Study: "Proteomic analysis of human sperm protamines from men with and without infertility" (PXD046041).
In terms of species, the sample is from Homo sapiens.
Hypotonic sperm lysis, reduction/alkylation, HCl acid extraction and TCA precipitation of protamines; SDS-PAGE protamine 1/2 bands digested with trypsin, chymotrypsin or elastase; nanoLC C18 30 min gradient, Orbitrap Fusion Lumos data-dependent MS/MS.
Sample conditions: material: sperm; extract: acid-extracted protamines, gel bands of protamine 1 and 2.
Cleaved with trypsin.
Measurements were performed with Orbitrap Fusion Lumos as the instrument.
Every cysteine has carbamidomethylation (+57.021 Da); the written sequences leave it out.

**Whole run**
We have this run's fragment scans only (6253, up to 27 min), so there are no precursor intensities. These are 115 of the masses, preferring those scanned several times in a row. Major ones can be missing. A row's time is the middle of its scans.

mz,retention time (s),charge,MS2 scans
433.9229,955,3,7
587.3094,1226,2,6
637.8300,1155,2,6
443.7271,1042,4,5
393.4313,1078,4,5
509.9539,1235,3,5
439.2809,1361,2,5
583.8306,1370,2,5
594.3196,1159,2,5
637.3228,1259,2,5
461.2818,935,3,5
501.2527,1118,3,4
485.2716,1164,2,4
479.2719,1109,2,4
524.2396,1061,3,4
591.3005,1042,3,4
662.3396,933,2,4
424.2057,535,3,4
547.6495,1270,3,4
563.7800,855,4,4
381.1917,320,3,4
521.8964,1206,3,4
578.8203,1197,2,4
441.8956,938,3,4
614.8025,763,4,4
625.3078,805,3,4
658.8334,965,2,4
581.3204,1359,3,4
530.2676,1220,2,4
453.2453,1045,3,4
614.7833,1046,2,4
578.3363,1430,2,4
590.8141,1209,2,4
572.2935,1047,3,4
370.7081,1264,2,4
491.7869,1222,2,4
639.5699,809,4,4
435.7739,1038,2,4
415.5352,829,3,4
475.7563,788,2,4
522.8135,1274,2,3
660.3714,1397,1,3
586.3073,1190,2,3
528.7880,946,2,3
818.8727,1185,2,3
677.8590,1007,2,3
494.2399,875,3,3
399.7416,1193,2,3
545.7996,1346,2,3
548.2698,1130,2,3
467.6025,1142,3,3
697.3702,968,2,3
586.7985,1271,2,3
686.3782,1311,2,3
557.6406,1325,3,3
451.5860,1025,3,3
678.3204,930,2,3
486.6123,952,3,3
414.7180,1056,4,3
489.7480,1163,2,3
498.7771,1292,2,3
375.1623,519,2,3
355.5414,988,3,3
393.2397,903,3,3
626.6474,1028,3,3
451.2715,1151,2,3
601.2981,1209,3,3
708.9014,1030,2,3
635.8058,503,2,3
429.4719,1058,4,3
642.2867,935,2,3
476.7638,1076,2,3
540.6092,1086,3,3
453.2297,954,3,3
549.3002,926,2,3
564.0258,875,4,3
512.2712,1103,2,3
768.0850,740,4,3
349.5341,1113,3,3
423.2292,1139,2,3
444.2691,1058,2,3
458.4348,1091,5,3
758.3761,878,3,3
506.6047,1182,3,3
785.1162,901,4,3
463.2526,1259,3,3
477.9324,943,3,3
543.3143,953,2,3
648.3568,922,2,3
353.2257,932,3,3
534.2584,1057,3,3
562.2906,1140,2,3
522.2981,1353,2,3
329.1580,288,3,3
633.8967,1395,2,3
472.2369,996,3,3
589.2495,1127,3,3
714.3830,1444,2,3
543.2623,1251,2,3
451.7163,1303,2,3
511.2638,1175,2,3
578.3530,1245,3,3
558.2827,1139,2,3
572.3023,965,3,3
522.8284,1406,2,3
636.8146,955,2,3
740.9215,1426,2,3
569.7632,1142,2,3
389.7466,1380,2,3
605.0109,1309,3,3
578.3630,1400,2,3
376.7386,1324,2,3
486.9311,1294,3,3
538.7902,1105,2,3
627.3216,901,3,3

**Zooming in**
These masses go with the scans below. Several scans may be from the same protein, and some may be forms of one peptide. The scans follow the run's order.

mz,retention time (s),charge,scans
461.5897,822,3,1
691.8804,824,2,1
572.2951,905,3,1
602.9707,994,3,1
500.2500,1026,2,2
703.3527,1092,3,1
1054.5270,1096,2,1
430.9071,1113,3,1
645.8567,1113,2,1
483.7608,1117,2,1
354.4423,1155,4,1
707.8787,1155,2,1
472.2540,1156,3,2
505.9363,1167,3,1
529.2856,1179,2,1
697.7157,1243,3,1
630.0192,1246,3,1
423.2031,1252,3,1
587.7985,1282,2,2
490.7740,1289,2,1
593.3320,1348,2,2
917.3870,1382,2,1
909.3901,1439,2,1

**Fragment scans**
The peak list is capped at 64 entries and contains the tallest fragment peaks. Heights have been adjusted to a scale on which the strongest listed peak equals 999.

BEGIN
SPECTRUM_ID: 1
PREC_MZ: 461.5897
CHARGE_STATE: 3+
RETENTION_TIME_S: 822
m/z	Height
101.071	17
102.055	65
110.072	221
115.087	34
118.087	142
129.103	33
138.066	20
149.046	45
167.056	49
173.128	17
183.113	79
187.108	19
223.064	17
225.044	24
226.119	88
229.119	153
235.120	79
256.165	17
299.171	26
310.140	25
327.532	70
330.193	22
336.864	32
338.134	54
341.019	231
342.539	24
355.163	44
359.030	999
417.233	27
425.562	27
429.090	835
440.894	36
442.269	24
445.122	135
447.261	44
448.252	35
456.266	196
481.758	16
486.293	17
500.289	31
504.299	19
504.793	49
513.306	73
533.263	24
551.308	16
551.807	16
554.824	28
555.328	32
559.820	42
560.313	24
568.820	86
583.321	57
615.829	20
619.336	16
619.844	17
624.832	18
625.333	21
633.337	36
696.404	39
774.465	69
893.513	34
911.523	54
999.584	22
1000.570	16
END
Sequence: HPIKHQGLPQEV
Probability: 80%
Alternative assignments: none in contention
Protein: Alpha-S1-casein (CSN1S1, P02662, Bos taurus), a common contaminant, if the peptide is right
Annotated peaks: 101.071 -> imm(Q), 102.055 -> imm(E), 110.072 -> imm(H), 118.087 -> y1, 229.119 -> y2-H2O, 235.120 -> b2, 299.171 -> QGL internal, 330.193 -> b3-H2O, 355.163 -> PQE internal, 447.261 -> b8-H2O^2+, 456.266 -> b8^2+, 504.793 -> b9^2+, 559.820 -> b10-H2O^2+, 560.313 -> b10-NH3^2+, 568.820 -> b10^2+, 624.832 -> b11-NH3^2+, 625.333 -> b11-NH3^2+ isotope, 633.337 -> b11^2+, 893.513 -> b8-H2O, 911.523 -> b8

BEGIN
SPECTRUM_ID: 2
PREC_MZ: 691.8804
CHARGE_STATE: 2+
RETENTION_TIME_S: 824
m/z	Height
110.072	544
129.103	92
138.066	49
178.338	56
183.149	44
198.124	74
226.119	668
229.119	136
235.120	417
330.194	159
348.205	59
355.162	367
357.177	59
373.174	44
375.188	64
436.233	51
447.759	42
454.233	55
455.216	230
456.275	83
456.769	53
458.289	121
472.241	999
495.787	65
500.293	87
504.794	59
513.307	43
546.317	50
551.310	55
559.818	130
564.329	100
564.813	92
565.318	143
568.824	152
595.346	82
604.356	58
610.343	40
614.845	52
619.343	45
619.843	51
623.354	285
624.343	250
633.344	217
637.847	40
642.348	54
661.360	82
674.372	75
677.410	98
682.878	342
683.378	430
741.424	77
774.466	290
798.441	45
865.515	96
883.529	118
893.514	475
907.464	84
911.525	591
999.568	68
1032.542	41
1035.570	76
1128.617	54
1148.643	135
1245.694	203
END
Sequence: HPIKHQGLPQEV
Probability: 99%
Alternative assignments: none in contention
Protein: Alpha-S1-casein (CSN1S1, P02662, Bos taurus), a common contaminant
Annotated peaks: 110.072 -> imm(H), 198.124 -> PQ-CO internal, 226.119 -> PQ internal, 229.119 -> y2-H2O, 235.120 -> b2, 330.194 -> b3-H2O, 348.205 -> b3, 355.162 -> PQE internal, 357.177 -> y3-H2O, 375.188 -> y3, 436.233 -> HQGL internal, 447.759 -> b8-NH3^2+, 454.233 -> y8^2+, 455.216 -> y4-NH3, 458.289 -> b4-H2O, 472.241 -> y4, 495.787 -> b9-H2O^2+, 504.794 -> b9^2+, 559.818 -> b10-H2O^2+, 568.824 -> b10^2+, 595.346 -> b5-H2O, 604.356 -> PIKHQ internal, 614.845 -> y11-NH3^2+, 623.354 -> y11^2+, 624.343 -> y6-H2O, 633.344 -> b11^2+, 642.348 -> y6, 682.878 -> parent-H2O^2+, 683.378 -> parent-NH3^2+, 741.424 -> b6, 798.441 -> b7, 883.529 -> a8, 893.514 -> b8-H2O, 907.464 -> y8, 911.525 -> b8, 1035.570 -> y9, 1148.643 -> y10, 1245.694 -> y11

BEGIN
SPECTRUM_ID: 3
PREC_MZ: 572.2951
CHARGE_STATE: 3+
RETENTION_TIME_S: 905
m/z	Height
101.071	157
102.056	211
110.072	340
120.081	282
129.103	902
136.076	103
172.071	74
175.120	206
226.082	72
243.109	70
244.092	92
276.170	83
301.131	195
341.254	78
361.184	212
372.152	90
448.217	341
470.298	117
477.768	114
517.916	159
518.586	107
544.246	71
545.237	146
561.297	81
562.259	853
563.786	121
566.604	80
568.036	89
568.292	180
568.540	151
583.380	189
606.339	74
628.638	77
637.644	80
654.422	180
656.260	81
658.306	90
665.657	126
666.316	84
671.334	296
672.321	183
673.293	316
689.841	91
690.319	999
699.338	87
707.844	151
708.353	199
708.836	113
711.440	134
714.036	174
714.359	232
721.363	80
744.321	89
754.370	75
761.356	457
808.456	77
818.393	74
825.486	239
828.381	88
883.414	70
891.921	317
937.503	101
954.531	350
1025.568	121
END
Sequence: KVLELAGNEAQNSGER
Probability: 99%
Alternative assignments: none in contention
Protein: Histone H2A-Bbd type 2/3 (H2AB2, P0C5Z0)
Annotated peaks: 101.071 -> imm(Q), 102.056 -> imm(E), 172.071 -> GN internal, 175.120 -> y1, 226.082 -> NE-H2O internal, 243.109 -> QN internal, 244.092 -> NE internal, 341.254 -> b3, 361.184 -> y3, 372.152 -> AGNE internal, 448.217 -> y4, 470.298 -> b4, 477.768 -> b9^2+, 544.246 -> y5-H2O, 545.237 -> y5-NH3, 562.259 -> y5, 583.380 -> b5, 654.422 -> b6, 673.293 -> y6-NH3, 690.319 -> y6, 711.440 -> b7, 744.321 -> y7-NH3, 761.356 -> y7, 808.456 -> b8-NH3, 825.486 -> b8, 937.503 -> b9-NH3, 954.531 -> b9, 1025.568 -> b10

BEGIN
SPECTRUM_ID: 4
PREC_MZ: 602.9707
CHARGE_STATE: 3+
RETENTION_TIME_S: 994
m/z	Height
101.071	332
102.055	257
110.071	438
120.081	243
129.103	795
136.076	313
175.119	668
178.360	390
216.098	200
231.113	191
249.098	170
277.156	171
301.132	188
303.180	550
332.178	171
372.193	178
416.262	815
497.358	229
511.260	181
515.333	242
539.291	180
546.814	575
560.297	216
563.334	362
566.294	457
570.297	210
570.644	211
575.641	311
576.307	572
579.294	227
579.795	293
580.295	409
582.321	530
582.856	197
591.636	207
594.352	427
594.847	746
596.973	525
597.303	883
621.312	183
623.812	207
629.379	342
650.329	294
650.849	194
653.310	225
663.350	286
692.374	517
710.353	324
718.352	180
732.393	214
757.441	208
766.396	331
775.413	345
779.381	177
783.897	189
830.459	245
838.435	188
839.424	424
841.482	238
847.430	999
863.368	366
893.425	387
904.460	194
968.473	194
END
Sequence: QFLLM[+15.9949]HKNEAEFQR
Probability: 98%
Alternative assignments: none in contention
Protein: Isoform 2 of Barrier-to-autointegration factor-like protein (BANF2, Q9H503-2) (or a close relative)
Annotated peaks: 101.071 -> a1, 102.055 -> imm(E), 110.071 -> imm(H), 120.081 -> imm(F), 175.119 -> y1, 303.180 -> y2, 372.193 -> b3-NH3, 511.260 -> y8^2+, 570.297 -> b9-H2O^2+, 579.294 -> y4, 579.795 -> y9^2+, 580.295 -> y9^2+ isotope, 596.973 -> parent-H2O^3+, 597.303 -> parent-NH3^3+, 621.312 -> y10-CH4SO^2+, 650.329 -> y5, 653.310 -> y10^2+, 766.396 -> y12^2+, 779.381 -> y6, 893.425 -> y7

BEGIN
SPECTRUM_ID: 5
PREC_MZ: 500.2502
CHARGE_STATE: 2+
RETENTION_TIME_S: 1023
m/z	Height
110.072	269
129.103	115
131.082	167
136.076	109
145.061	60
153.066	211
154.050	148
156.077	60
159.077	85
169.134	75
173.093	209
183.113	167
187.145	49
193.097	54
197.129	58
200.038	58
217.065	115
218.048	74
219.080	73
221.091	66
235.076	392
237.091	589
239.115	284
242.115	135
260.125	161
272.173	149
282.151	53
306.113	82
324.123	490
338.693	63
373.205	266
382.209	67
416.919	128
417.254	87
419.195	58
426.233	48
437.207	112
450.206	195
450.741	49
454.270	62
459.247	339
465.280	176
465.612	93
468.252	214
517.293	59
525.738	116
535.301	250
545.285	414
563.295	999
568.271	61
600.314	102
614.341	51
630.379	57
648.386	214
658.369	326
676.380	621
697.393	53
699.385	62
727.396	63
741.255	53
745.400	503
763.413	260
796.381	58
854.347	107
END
Sequence: HTGPGILSM[+15.9949]A
Probability: 95%
Alternative assignments: none in contention
Protein: Peptidyl-prolyl cis-trans isomerase A (PPIA, P62937) (or a close relative)
Annotated peaks: 110.072 -> imm(H), 131.082 -> TG-CO internal, 159.077 -> TG internal, 173.093 -> y2-CH4SO, 217.065 -> SM[+15.9949]-H2O internal, 219.080 -> y2-H2O, 235.076 -> SM[+15.9949] internal, 237.091 -> y2, 239.115 -> b2, 260.125 -> y3-CH4SO, 282.151 -> b6^2+, 306.113 -> y3-H2O, 324.123 -> y3, 338.693 -> b7^2+, 373.205 -> b8-H2O^2+, 382.209 -> b8^2+, 419.195 -> y4-H2O, 437.207 -> y4, 450.206 -> b5, 468.252 -> parent-CH4SO^2+, 535.301 -> a6, 545.285 -> b6-H2O, 563.295 -> b6, 648.386 -> a7, 658.369 -> b7-H2O, 676.380 -> b7, 697.393 -> y8-CH4SO, 745.400 -> b8-H2O, 763.413 -> b8

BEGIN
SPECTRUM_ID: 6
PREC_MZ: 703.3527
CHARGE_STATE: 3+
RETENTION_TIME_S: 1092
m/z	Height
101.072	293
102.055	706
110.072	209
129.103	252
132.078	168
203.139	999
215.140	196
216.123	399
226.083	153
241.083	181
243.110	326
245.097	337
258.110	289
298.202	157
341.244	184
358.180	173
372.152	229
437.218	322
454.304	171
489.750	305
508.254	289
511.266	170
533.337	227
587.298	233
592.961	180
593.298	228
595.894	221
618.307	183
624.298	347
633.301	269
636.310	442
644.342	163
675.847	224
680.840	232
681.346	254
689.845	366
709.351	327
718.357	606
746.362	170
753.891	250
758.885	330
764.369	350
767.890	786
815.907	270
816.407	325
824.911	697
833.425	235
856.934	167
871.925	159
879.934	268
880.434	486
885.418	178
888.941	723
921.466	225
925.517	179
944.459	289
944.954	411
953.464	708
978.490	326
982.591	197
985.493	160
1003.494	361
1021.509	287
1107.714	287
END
Sequence: EGIHAQQKEPM[+15.9949]IGVNQELA
Probability: 95%
Alternative assignments: none in contention
Protein: Alpha-S1-casein (CSN1S1, P02662, Bos taurus), a common contaminant
Annotated peaks: 101.072 -> imm(Q), 102.055 -> a1, 110.072 -> imm(H), 203.139 -> y2, 243.110 -> NQ internal, 245.097 -> PM[+15.9949] internal, 258.110 -> QE internal, 358.180 -> PM[+15.9949]I internal, 372.152 -> NQE internal, 437.218 -> b4, 508.254 -> b5, 618.307 -> b6-H2O, 624.298 -> b11-H2O^2+, 633.301 -> b11^2+, 636.310 -> b6, 680.840 -> b12-H2O^2+, 681.346 -> b12-H2O^2+ isotope, 689.845 -> b12^2+, 709.351 -> b13-H2O^2+, 718.357 -> b13^2+, 746.362 -> b7-H2O, 758.885 -> b14-H2O^2+, 764.369 -> b7, 767.890 -> b14^2+, 815.907 -> b15-H2O^2+, 816.407 -> b15-NH3^2+, 824.911 -> b15^2+, 879.934 -> b16-H2O^2+, 880.434 -> b16-NH3^2+, 888.941 -> b16^2+, 944.459 -> b17-H2O^2+, 944.954 -> b17-NH3^2+, 953.464 -> b17^2+, 1003.494 -> b9-H2O, 1021.509 -> b9

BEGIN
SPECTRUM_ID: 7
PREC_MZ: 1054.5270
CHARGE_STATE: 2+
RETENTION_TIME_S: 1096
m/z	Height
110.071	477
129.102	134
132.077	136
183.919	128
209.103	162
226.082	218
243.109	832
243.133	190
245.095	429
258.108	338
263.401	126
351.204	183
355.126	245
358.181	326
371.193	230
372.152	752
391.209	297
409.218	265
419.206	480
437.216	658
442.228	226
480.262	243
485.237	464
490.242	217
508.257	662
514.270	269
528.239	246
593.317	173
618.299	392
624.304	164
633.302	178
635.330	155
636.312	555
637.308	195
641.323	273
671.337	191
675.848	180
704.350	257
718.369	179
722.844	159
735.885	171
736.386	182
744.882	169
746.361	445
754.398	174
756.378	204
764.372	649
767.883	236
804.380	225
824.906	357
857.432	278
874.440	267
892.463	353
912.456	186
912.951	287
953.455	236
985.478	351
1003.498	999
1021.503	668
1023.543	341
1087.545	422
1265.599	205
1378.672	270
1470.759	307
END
The same neutral mass as scan 6, in a different charge state and at about the same time. The peaks in common include scan 6's b5, b6, b7, b9, b11^2+, b14^2+, b15^2+ and b17^2+.
Sequence: EGIHAQQKEPM[+15.9949]IGVNQELA
Probability: 90%
Alternative assignments: EGIHAQQKEP[+15.9949]MIGVNQELA (confidence 5%)
Protein: Alpha-S1-casein (CSN1S1, P02662, Bos taurus), a common contaminant
Annotated peaks (top candidate): 110.071 -> imm(H), 209.103 -> HA internal, 243.109 -> NQ internal, 243.133 -> EL internal, 245.095 -> PM[+15.9949] internal, 258.108 -> QE internal, 358.181 -> PM[+15.9949]I internal, 371.193 -> QEL internal, 372.152 -> NQE internal, 409.218 -> a4, 419.206 -> b4-H2O, 437.216 -> b4, 442.228 -> y4-H2O, 485.237 -> NQEL internal, 490.242 -> b5-H2O, 508.257 -> b5, 514.270 -> PM[+15.9949]IGV internal, 618.299 -> b6-H2O, 624.304 -> b11-H2O^2+, 633.302 -> b11^2+, 636.312 -> b6, 746.361 -> b7-H2O, 764.372 -> b7, 767.883 -> b14^2+, 824.906 -> b15^2+, 874.440 -> b8-H2O, 892.463 -> b8, 953.455 -> b17^2+, 1003.498 -> b9-H2O, 1021.503 -> b9, 1023.543 -> y10-CH4SO, 1087.545 -> y10, 1265.599 -> b11, 1378.672 -> b12

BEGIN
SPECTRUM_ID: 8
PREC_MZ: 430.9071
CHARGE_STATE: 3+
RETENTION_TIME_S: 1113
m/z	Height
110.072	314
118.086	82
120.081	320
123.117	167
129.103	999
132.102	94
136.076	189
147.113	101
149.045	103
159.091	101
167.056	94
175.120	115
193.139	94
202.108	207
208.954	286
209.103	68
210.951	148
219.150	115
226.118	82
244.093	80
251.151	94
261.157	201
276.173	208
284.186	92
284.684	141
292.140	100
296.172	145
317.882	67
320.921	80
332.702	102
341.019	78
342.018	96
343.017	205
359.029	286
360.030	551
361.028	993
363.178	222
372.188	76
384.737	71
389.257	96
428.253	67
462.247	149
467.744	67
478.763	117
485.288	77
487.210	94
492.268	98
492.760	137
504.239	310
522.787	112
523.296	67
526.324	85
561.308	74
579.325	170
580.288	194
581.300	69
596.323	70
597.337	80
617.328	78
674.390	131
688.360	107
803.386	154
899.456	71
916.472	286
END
Sequence: VFKIDALNENK
Probability: 99%
Alternative assignments: none in contention
Protein: Beta-lactoglobulin (LGB, P02754, Bos taurus), a common contaminant
Annotated peaks: 120.081 -> imm(F), 129.103 -> y1-H2O, 147.113 -> y1, 219.150 -> a2, 261.157 -> y2, 372.188 -> y3-H2O, 389.257 -> FKI internal, 428.253 -> KIDA internal, 487.210 -> y4-NH3, 504.239 -> y4, 522.787 -> y9^2+, 596.323 -> y10^2+, 617.328 -> y5, 674.390 -> b6, 688.360 -> y6, 803.386 -> y7, 899.456 -> y8-NH3, 916.472 -> y8

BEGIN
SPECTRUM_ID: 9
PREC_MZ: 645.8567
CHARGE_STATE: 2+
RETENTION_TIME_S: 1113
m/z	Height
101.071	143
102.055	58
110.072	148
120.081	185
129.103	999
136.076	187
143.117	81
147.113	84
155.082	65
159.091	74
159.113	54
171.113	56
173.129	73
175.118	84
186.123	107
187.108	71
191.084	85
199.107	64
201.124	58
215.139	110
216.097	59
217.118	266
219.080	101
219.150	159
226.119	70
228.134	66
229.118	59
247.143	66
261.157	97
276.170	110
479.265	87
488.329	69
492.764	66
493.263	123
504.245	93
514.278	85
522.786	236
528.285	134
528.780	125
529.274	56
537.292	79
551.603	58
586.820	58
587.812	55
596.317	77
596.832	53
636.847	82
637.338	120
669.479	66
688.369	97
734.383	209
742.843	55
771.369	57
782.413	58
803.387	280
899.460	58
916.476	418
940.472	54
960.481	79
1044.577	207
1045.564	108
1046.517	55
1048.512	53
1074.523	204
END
Same neutral mass as scan 8, at another charge and at about the same time. Shared peaks include that scan's y1, y2, y4, y6, y7, y8, y9^2+ and y10^2+.
Sequence: VFKIDALNENK
Probability: 99%
Alternative assignments: none in contention
Protein: Beta-lactoglobulin (LGB, P02754, Bos taurus), a common contaminant
Annotated peaks: 102.055 -> imm(E), 120.081 -> imm(F), 129.103 -> y1-H2O, 147.113 -> y1, 219.150 -> a2, 247.143 -> b2, 261.157 -> y2, 488.329 -> b4, 504.245 -> y4, 514.278 -> y9-NH3^2+, 522.786 -> y9^2+, 587.812 -> y10-NH3^2+, 596.317 -> y10^2+, 636.847 -> parent-H2O^2+, 637.338 -> parent-NH3^2+, 688.369 -> y6, 803.387 -> y7, 899.460 -> y8-NH3, 916.476 -> y8, 1044.577 -> y9

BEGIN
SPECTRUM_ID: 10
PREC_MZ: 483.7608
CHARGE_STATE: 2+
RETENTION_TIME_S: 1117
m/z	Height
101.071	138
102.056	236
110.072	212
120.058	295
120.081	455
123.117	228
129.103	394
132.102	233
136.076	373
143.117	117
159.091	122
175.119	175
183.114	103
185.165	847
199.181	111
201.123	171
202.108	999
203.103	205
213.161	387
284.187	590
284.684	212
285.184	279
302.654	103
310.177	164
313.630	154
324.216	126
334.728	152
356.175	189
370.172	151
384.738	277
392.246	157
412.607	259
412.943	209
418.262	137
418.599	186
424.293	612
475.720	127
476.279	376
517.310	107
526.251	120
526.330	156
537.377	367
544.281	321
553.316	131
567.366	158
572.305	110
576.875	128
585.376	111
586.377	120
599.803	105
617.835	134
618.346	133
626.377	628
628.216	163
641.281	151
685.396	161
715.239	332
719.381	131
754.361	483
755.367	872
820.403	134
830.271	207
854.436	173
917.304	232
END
Sequence: LVLDTDYK
Probability: 80%
Alternative assignments: none in contention
Protein: Beta-lactoglobulin (LGB, P02754, Bos taurus), a common contaminant, if the peptide is right
Annotated peaks: 129.103 -> y1-H2O, 136.076 -> imm(Y), 185.165 -> a2, 213.161 -> b2, 310.177 -> y2, 526.251 -> y4, 641.281 -> y5, 754.361 -> y6, 820.403 -> b7

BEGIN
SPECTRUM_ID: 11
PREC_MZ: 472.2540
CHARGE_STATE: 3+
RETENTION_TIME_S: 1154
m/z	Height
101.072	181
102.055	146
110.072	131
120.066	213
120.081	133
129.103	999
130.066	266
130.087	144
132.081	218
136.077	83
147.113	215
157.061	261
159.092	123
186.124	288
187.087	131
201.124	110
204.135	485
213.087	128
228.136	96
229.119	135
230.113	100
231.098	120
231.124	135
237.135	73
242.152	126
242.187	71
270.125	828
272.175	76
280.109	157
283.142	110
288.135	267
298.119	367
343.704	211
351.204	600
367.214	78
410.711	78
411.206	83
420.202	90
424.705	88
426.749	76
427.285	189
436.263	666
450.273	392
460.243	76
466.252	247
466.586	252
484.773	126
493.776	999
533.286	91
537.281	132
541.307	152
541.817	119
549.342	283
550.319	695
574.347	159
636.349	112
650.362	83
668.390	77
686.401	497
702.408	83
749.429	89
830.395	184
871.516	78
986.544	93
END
Sequence: EWLDGKHVVFGK
Probability: 99%
Alternative assignments: none in contention
Protein: Peptidyl-prolyl cis-trans isomerase A (PPIA, P62937)
Annotated peaks: 102.055 -> a1, 110.072 -> imm(H), 120.081 -> imm(F), 129.103 -> y1-H2O, 130.087 -> y1-NH3, 147.113 -> y1, 159.092 -> imm(W), 186.124 -> y2-H2O, 201.124 -> LD-CO internal, 204.135 -> y2, 229.119 -> LD internal, 237.135 -> HV internal, 288.135 -> a2, 298.119 -> b2-H2O, 343.704 -> y6^2+, 351.204 -> y3, 367.214 -> y10^3+, 411.206 -> b3-H2O, 424.705 -> b7-H2O^2+, 436.263 -> y8^2+, 450.273 -> y4, 466.252 -> parent-H2O^3+, 466.586 -> parent-H2O^3+ isotope, 484.773 -> y9-H2O^2+, 493.776 -> y9^2+, 549.342 -> y5, 550.319 -> y10^2+, 686.401 -> y6, 871.516 -> y8, 986.544 -> y9

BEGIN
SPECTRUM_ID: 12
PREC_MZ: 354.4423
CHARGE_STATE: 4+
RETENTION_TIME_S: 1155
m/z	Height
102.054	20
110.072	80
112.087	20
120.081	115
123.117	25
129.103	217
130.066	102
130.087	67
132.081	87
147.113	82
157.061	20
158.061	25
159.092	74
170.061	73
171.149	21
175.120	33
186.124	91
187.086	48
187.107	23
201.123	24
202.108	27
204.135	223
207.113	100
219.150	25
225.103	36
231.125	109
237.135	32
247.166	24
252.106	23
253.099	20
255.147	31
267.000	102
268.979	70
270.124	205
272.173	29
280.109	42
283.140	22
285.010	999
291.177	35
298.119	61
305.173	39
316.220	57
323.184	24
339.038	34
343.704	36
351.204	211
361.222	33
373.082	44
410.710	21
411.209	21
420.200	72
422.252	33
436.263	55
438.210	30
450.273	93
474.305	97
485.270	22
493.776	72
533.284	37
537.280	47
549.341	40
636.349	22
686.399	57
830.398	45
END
Same neutral mass as scan 11, in a different charge state and at about the same time. Recurring here: scan 11's y2, y3, y4, y5, y6, y6^2+, y8^2+ and y9^2+.
Sequence: EWLDGKHVVFGK
Probability: 99%
Alternative assignments: none in contention
Protein: Peptidyl-prolyl cis-trans isomerase A (PPIA, P62937)
Annotated peaks: 102.054 -> a1, 110.072 -> imm(H), 120.081 -> imm(F), 129.103 -> y1-H2O, 130.087 -> y1-NH3, 147.113 -> y1, 159.092 -> imm(W), 186.124 -> y2-H2O, 187.107 -> y2-NH3, 204.135 -> y2, 272.173 -> y7^3+, 291.177 -> y8^3+, 298.119 -> b2-H2O, 323.184 -> GKH internal, 343.704 -> y6^2+, 351.204 -> y3, 411.209 -> b3-H2O, 422.252 -> GKHV internal, 436.263 -> y8^2+, 438.210 -> DGKH internal, 450.273 -> y4, 493.776 -> y9^2+, 549.341 -> y5, 686.399 -> y6

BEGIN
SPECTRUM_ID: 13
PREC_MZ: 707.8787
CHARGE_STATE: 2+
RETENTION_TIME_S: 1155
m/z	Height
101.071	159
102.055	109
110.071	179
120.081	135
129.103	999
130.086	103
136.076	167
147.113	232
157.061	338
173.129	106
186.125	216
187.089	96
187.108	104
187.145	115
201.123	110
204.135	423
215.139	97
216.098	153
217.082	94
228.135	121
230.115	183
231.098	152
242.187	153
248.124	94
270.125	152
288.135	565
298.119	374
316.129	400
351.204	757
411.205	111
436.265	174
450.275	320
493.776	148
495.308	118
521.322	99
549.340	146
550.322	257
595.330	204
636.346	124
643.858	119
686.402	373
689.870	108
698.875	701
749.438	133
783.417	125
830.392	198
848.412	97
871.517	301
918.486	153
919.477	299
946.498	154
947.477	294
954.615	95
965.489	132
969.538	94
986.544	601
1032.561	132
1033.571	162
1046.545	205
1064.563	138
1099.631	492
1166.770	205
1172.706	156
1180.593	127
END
The same neutral mass as scan 11, at another charge and at about the same time. Shared peaks include that scan's y4, y5, y6, y8, y8^2+, y9, y9^2+ and y10^2+.
Sequence: EWLDGKHVVFGK
Probability: 99%
Alternative assignments: none in contention
Protein: Peptidyl-prolyl cis-trans isomerase A (PPIA, P62937)
Annotated peaks: 102.055 -> a1, 110.071 -> imm(H), 120.081 -> imm(F), 129.103 -> y1-H2O, 130.086 -> y1-NH3, 147.113 -> y1, 186.125 -> y2-H2O, 187.108 -> y2-NH3, 204.135 -> y2, 288.135 -> a2, 298.119 -> b2-H2O, 316.129 -> b2, 351.204 -> y3, 411.205 -> b3-H2O, 436.265 -> y8^2+, 450.275 -> y4, 493.776 -> y9^2+, 549.340 -> y5, 550.322 -> y10^2+, 686.402 -> y6, 698.875 -> parent-H2O^2+, 848.412 -> b7-H2O, 871.517 -> y8, 947.477 -> b8-H2O, 965.489 -> b8, 986.544 -> y9, 1046.545 -> b9-H2O, 1064.563 -> b9, 1099.631 -> y10

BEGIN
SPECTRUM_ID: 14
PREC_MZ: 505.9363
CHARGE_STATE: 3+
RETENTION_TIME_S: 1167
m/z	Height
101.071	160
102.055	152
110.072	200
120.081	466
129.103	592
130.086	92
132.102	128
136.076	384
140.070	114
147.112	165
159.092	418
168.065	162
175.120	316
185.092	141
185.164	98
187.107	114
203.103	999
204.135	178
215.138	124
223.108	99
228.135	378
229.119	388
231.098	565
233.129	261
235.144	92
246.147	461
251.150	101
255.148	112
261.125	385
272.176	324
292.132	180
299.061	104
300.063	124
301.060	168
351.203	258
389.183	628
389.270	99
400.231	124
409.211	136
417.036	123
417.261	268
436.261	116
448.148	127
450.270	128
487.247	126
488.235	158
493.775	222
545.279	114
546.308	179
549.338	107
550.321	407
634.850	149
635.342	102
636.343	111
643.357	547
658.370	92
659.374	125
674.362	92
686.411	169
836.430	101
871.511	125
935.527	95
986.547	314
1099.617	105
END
Compared with scan 13, this peptide measures about 101.04 Da heavier. Recurring here: that scan's y5, y6, y8, y8^2+, y9, y9^2+, y10 and y10^2+.
Sequence: TEWLDGKHVVFGK
Probability: 99%
Alternative assignments: none in contention
Protein: Peptidyl-prolyl cis-trans isomerase A (PPIA, P62937)
Annotated peaks: 102.055 -> imm(E), 110.072 -> imm(H), 120.081 -> imm(F), 129.103 -> y1-H2O, 130.086 -> y1-NH3, 147.112 -> y1, 159.092 -> imm(W), 187.107 -> y2-NH3, 203.103 -> a2, 204.135 -> y2, 229.119 -> LD internal, 231.098 -> b2, 351.203 -> y3, 389.183 -> a3, 436.261 -> y8^2+, 450.270 -> y4, 493.775 -> y9^2+, 549.338 -> y5, 550.321 -> y10^2+, 634.850 -> y11-NH3^2+, 643.357 -> y11^2+, 686.411 -> y6, 871.511 -> y8, 986.547 -> y9, 1099.617 -> y10

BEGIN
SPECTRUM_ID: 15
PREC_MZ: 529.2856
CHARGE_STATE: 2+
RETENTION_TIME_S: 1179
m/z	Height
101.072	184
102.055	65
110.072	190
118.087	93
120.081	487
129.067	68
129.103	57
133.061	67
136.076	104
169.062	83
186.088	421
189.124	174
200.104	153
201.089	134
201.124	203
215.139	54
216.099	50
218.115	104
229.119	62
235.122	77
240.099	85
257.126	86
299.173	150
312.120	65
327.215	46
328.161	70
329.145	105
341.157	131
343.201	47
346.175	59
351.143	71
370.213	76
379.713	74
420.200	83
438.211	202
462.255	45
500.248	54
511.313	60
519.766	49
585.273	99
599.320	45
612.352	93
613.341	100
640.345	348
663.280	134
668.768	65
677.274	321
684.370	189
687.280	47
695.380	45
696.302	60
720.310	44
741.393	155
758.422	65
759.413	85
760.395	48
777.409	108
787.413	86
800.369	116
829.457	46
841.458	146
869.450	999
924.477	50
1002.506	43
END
Sequence: DLDRIAGQVA
Probability: 99%
Alternative assignments: none in contention
Protein: Small ribosomal subunit protein eS19 (RPS19, P39019)
Annotated peaks: 101.072 -> imm(Q), 189.124 -> y2, 201.124 -> a2, 229.119 -> b2, 257.126 -> AGQ internal, 299.173 -> y3-H2O, 370.213 -> IAGQ internal, 500.248 -> b4, 684.370 -> b6, 741.393 -> b7, 829.457 -> y8, 841.458 -> a8, 869.450 -> b8

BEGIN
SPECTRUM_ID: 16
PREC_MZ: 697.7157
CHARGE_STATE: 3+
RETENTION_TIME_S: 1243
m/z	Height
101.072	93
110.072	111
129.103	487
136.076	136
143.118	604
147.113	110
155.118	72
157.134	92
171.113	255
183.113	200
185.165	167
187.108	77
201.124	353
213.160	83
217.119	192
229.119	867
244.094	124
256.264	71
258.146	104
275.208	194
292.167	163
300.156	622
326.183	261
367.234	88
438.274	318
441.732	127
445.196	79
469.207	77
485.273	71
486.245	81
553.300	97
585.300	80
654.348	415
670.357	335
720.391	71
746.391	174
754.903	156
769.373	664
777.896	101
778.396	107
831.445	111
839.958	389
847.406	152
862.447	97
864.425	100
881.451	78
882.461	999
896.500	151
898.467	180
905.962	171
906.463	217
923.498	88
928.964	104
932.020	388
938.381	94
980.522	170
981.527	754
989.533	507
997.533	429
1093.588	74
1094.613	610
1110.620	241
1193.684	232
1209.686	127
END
Sequence: IDALNENKVLVLDTDYKK
Probability: 99%
Alternative assignments: none in contention
Protein: Beta-lactoglobulin (LGB, P02754, Bos taurus), a common contaminant
Annotated peaks: 129.103 -> y1-H2O, 136.076 -> imm(Y), 147.113 -> y1, 185.165 -> VL-CO internal, 201.124 -> a2, 213.160 -> VL internal, 229.119 -> b2, 244.094 -> NE internal, 275.208 -> y2, 292.167 -> YK internal, 300.156 -> b3, 438.274 -> y3, 441.732 -> y7^2+, 445.196 -> LDTD internal, 553.300 -> y4, 654.348 -> y5, 769.373 -> y6, 831.445 -> y14-NH3^2+, 839.958 -> y14^2+, 882.461 -> y7, 896.500 -> y15^2+, 898.467 -> b8, 923.498 -> y16-NH3^2+, 932.020 -> y16^2+, 981.527 -> y8, 989.533 -> y17^2+, 997.533 -> b9, 1093.588 -> b10-NH3, 1094.613 -> y9, 1110.620 -> b10, 1193.684 -> y10, 1209.686 -> b11

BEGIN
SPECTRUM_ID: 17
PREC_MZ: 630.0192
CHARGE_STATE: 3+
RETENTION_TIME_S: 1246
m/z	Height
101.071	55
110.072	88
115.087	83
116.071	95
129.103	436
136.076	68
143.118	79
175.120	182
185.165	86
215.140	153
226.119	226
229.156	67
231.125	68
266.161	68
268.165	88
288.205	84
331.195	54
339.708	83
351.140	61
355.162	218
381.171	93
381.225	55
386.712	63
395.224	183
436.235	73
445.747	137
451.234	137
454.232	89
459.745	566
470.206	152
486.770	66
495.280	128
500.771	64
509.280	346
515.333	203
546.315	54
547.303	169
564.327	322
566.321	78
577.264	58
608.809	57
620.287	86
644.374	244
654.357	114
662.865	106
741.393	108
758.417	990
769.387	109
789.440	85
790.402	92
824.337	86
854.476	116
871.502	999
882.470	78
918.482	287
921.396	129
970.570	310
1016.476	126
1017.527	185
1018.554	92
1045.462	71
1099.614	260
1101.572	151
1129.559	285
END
Sequence: KHQGLPQEVLNENLLR
Probability: 99%
Alternative assignments: none in contention
Protein: Alpha-S1-casein (CSN1S1, P02662, Bos taurus), a common contaminant
Annotated peaks: 101.071 -> imm(Q), 110.072 -> imm(H), 175.120 -> y1, 226.119 -> PQ internal, 266.161 -> b2, 268.165 -> GLP internal, 288.205 -> y2, 331.195 -> b6^2+, 355.162 -> PQE internal, 386.712 -> b7-NH3^2+, 395.224 -> b7^2+, 454.232 -> PQEV internal, 459.745 -> b8^2+, 500.771 -> b9-NH3^2+, 509.280 -> b9^2+, 515.333 -> y4, 546.315 -> b5-H2O, 547.303 -> b5-NH3, 564.327 -> b5, 644.374 -> y5, 654.357 -> y11-NH3^2+, 662.865 -> y11^2+, 741.393 -> y6-NH3, 758.417 -> y6, 789.440 -> b7, 854.476 -> y7-NH3, 871.502 -> y7, 918.482 -> b8, 970.570 -> y8, 1099.614 -> y9

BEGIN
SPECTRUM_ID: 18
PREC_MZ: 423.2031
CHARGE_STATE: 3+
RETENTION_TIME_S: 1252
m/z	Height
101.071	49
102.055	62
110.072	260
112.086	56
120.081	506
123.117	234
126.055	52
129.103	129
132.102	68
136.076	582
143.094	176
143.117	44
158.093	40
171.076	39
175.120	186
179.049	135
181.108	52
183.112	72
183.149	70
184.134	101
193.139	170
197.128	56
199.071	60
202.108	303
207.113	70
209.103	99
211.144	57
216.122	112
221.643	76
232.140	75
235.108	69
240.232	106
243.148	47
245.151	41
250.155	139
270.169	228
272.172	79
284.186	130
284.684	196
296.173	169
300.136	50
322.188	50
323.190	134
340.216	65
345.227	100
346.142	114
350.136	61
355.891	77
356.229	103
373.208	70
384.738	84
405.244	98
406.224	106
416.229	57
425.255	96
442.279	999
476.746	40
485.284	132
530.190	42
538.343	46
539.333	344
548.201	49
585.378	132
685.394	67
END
Sequence: ESFSDYPPLGR
Probability: 99%
Alternative assignments: none in contention
Protein: Elongation factor 1-alpha 1 (EEF1A1, P68104) (or a close relative)
Annotated peaks: 102.055 -> a1, 112.086 -> imm(R-NH3), 120.081 -> imm(F), 136.076 -> imm(Y), 158.093 -> y1-NH3, 175.120 -> y1, 183.149 -> PL-CO internal, 199.071 -> b2-H2O, 207.113 -> SF-CO internal, 211.144 -> PL internal, 221.643 -> y4^2+, 232.140 -> y2, 235.108 -> SF internal, 270.169 -> y5^2+, 345.227 -> y3, 346.142 -> b3-H2O, 350.136 -> FSD internal, 425.255 -> y4-NH3, 442.279 -> y4, 539.333 -> y5, 548.201 -> b5-H2O

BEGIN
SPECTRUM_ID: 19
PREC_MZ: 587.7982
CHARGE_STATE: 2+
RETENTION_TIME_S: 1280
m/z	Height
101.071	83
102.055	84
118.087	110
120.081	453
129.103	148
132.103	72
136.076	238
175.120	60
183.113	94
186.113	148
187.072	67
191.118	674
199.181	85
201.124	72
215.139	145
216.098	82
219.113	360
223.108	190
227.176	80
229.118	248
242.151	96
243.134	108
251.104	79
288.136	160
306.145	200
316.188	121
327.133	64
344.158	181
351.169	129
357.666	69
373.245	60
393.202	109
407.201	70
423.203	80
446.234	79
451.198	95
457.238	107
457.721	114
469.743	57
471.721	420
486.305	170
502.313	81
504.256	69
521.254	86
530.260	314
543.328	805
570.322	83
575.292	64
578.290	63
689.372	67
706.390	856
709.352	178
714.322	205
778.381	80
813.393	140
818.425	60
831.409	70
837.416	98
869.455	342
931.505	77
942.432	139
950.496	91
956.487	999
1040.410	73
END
Sequence: AFSYYGPLRT
Probability: 99%
Alternative assignments: none in contention
Protein: Serine/arginine-rich splicing factor 7 (SRSF7, Q16629)
Annotated peaks: 102.055 -> y1-H2O, 120.081 -> imm(F), 136.076 -> imm(Y), 191.118 -> a2, 219.113 -> b2, 223.108 -> SY-CO internal, 251.104 -> SY internal, 288.136 -> b3-H2O, 306.145 -> b3, 327.133 -> YY internal, 451.198 -> b4-H2O, 469.743 -> y8-H2O^2+, 486.305 -> y4, 543.328 -> y5, 706.390 -> y6, 869.455 -> y7, 956.487 -> y8

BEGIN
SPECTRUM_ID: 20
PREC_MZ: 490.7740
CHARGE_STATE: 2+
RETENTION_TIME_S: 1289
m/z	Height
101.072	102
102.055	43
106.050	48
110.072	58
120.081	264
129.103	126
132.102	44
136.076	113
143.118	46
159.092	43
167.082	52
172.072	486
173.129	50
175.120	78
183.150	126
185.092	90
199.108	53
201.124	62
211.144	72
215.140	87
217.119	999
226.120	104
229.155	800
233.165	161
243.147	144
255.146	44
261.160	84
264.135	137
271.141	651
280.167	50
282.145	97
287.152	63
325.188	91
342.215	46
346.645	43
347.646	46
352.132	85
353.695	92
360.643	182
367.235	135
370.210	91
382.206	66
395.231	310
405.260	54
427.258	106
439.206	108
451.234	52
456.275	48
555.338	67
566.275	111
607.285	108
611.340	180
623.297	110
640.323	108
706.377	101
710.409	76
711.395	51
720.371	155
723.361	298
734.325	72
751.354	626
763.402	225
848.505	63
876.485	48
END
Sequence: GNVVPSPLPT
Probability: 99%
Alternative assignments: none in contention
Protein: Calcium-regulated heat-stable protein 1 (CARHSP1, Q9Y2V2)
Annotated peaks: 102.055 -> y1-H2O, 172.072 -> b2, 199.108 -> y2-H2O, 217.119 -> y2, 243.147 -> a3, 264.135 -> PSP-H2O internal, 271.141 -> b3, 282.145 -> PSP internal, 342.215 -> a4, 370.210 -> b4, 395.231 -> PSPL internal, 427.258 -> y4, 611.340 -> y6, 710.409 -> y7

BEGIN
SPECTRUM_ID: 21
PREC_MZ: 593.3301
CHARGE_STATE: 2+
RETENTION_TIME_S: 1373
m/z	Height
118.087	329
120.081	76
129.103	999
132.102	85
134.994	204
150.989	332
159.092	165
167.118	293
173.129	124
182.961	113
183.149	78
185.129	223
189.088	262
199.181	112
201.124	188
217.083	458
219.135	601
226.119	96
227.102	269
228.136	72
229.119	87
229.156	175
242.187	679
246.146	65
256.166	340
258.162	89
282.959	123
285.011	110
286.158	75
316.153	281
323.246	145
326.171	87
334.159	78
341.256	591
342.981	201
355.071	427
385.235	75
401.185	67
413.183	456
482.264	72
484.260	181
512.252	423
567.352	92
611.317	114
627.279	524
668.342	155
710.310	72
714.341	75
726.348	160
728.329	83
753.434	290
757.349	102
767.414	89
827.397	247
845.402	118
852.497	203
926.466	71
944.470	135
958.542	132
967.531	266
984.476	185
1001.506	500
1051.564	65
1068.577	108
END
Sequence: LKVPEWVDTV
Probability: 99%
Alternative assignments: none in contention
Protein: Small ribosomal subunit protein eS19 (RPS19, P39019)
Annotated peaks: 118.087 -> y1, 159.092 -> imm(W), 201.124 -> y2-H2O, 219.135 -> y2, 242.187 -> b2, 316.153 -> y3-H2O, 323.246 -> b3-H2O, 326.171 -> VPE internal, 334.159 -> y3, 341.256 -> b3, 401.185 -> WVD internal, 413.183 -> PEW internal, 512.252 -> VPEW internal, 567.352 -> b5, 627.279 -> PEWVD internal, 728.329 -> PEWVDT internal, 753.434 -> b6, 827.397 -> y7-H2O, 845.402 -> y7, 852.497 -> b7, 926.466 -> y8-H2O, 944.470 -> y8, 967.531 -> b8, 1051.564 -> b9-NH3, 1068.577 -> b9

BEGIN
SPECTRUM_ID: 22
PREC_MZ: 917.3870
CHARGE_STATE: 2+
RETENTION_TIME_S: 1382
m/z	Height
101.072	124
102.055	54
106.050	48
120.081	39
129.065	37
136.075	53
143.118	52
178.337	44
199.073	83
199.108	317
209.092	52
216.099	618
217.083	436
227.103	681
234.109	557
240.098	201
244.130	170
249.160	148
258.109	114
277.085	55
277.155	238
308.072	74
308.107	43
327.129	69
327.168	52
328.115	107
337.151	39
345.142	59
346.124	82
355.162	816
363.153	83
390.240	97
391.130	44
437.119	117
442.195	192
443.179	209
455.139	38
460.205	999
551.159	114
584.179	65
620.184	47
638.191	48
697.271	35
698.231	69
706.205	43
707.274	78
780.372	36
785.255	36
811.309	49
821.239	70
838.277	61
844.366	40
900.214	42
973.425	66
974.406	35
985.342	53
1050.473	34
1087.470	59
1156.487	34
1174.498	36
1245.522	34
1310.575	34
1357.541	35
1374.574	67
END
Sequence: YLLFCM[+15.9949]ENSAEPEQS
Probability: 99%
Alternative assignments: none in contention
Protein: Beta-lactoglobulin (LGB, P02754, Bos taurus), a common contaminant
Annotated peaks: 101.072 -> imm(Q), 102.055 -> imm(E), 106.050 -> y1, 120.081 -> imm(F), 136.075 -> imm(Y), 199.108 -> EP-CO internal, 209.092 -> EP-H2O internal, 216.099 -> y2-H2O, 217.083 -> y2-NH3, 227.103 -> EP internal, 234.109 -> y2, 240.098 -> EQ-H2O internal, 249.160 -> a2, 258.109 -> EQ internal, 277.085 -> M[+15.9949]E internal, 277.155 -> b2, 308.072 -> CM[+15.9949] internal, 308.107 -> FC internal, 337.151 -> PEQ-H2O internal, 345.142 -> y3-H2O, 346.124 -> y3-NH3, 355.162 -> PEQ internal, 363.153 -> y3, 390.240 -> b3, 391.130 -> M[+15.9949]EN internal, 437.119 -> CM[+15.9949]E internal, 442.195 -> y4-H2O, 443.179 -> y4-NH3, 460.205 -> y4, 551.159 -> CM[+15.9949]EN internal, 780.372 -> b6-CH4SO, 844.366 -> b6, 973.425 -> b7, 1087.470 -> b8, 1156.487 -> b9-H2O, 1174.498 -> b9, 1245.522 -> b10, 1310.575 -> b11-CH4SO, 1357.541 -> b11-NH3, 1374.574 -> b11

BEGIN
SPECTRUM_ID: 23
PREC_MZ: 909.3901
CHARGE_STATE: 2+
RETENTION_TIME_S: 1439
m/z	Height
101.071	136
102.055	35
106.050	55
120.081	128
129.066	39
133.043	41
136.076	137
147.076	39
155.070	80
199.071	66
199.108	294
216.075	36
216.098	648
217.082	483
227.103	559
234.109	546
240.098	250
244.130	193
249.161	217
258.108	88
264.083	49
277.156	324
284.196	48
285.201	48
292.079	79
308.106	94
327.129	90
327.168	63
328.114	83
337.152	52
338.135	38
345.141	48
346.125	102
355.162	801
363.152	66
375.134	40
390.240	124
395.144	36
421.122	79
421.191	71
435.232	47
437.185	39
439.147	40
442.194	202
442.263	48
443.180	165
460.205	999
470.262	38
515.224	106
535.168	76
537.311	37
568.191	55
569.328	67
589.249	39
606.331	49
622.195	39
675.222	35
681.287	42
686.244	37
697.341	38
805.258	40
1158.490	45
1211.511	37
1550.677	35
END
Against scan 22, the neutral mass is about 15.99 Da lighter. Shared peaks include that scan's b2, b3, y1, y2, y3 and y4. Moved by the same mass: scan 22's b9 to 1158.490.
Sequence: YLLFCMENSAEPEQS
Probability: 99%
Alternative assignments: none in contention
Protein: Beta-lactoglobulin (LGB, P02754, Bos taurus), a common contaminant
Annotated peaks: 101.071 -> imm(Q), 102.055 -> imm(E), 106.050 -> y1, 120.081 -> imm(F), 133.043 -> imm(C(cam)), 136.076 -> imm(Y), 199.108 -> EP-CO internal, 216.098 -> y2-H2O, 217.082 -> y2-NH3, 227.103 -> EP internal, 234.109 -> y2, 240.098 -> EQ-H2O internal, 249.161 -> a2, 258.108 -> EQ internal, 264.083 -> CM-CO internal, 277.156 -> b2, 292.079 -> CM internal, 308.106 -> FC internal, 337.152 -> PEQ-H2O internal, 345.141 -> y3-H2O, 346.125 -> y3-NH3, 355.162 -> PEQ internal, 363.152 -> y3, 375.134 -> MEN internal, 390.240 -> b3, 421.122 -> CME internal, 421.191 -> LFC internal, 439.147 -> FCM internal, 442.194 -> y4-H2O, 443.180 -> y4-NH3, 460.205 -> y4, 535.168 -> CMEN internal, 537.311 -> b4, 568.191 -> FCME internal, 589.249 -> y5, 697.341 -> b5, 1158.490 -> b9

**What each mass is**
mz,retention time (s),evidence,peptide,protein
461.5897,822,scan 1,HPIKHQGLPQEV (uncertain),"CSN1S1 of Bos taurus, a contaminant, if the peptide is right"
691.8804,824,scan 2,HPIKHQGLPQEV,"CSN1S1 of Bos taurus, a contaminant"
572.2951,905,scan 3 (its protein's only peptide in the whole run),KVLELAGNEAQNSGER,H2AB2 (rests on one peptide)
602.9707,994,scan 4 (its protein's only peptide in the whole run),QFLLM[+15.9949]HKNEAEFQR,BANF2 (or a close relative) (rests on one peptide)
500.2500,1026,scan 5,HTGPGILSM[+15.9949]A,PPIA (or a close relative)
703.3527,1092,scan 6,EGIHAQQKEPM[+15.9949]IGVNQELA,"CSN1S1 of Bos taurus, a contaminant"
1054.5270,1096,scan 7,EGIHAQQKEPM[+15.9949]IGVNQELA (site uncertain),"CSN1S1 of Bos taurus, a contaminant"
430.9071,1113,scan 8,VFKIDALNENK,"LGB of Bos taurus, a contaminant"
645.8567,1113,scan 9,VFKIDALNENK,"LGB of Bos taurus, a contaminant"
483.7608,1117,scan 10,LVLDTDYK (uncertain),"LGB of Bos taurus, a contaminant, if the peptide is right"
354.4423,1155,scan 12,EWLDGKHVVFGK,PPIA
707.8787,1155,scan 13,EWLDGKHVVFGK,PPIA
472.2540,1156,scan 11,EWLDGKHVVFGK,PPIA
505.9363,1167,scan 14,TEWLDGKHVVFGK,PPIA
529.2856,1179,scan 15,DLDRIAGQVA,RPS19
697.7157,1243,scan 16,IDALNENKVLVLDTDYKK,"LGB of Bos taurus, a contaminant"
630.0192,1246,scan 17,KHQGLPQEVLNENLLR,"CSN1S1 of Bos taurus, a contaminant"
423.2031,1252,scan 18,ESFSDYPPLGR,EEF1A1 (or a close relative)
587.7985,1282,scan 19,AFSYYGPLRT,SRSF7
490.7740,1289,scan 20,GNVVPSPLPT,CARHSP1
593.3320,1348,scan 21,LKVPEWVDTV,RPS19
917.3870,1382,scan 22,YLLFCM[+15.9949]ENSAEPEQS,"LGB of Bos taurus, a contaminant"
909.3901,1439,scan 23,YLLFCMENSAEPEQS,"LGB of Bos taurus, a contaminant"

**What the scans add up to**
- Scans 2, 6, 7 and 17: 3 peptides of Alpha-S1-casein (CSN1S1, P02662, Bos taurus), a common contaminant. These scans cover residues 19-37 and 140-158 of its 214 residues. Scan 1 may belong here too.
- Scans 5, 11, 12, 13 and 14: 3 peptides of Peptidyl-prolyl cis-trans isomerase A (PPIA, P62937). These scans cover residues 92-101 and 119-131 of its 165 residues. 1 of the peptides could also come from a close relative.
- Scans 8, 9, 16, 22 and 23: 3 peptides of Beta-lactoglobulin (LGB, P02754, Bos taurus), a common contaminant. These scans cover residues 97-132 of its 178 residues. Scan 10 may belong here too.
- Scans 15 and 21: 2 peptides of Small ribosomal subunit protein eS19 (RPS19, P39019). These scans cover residues 28-37 and 130-139 of its 145 residues.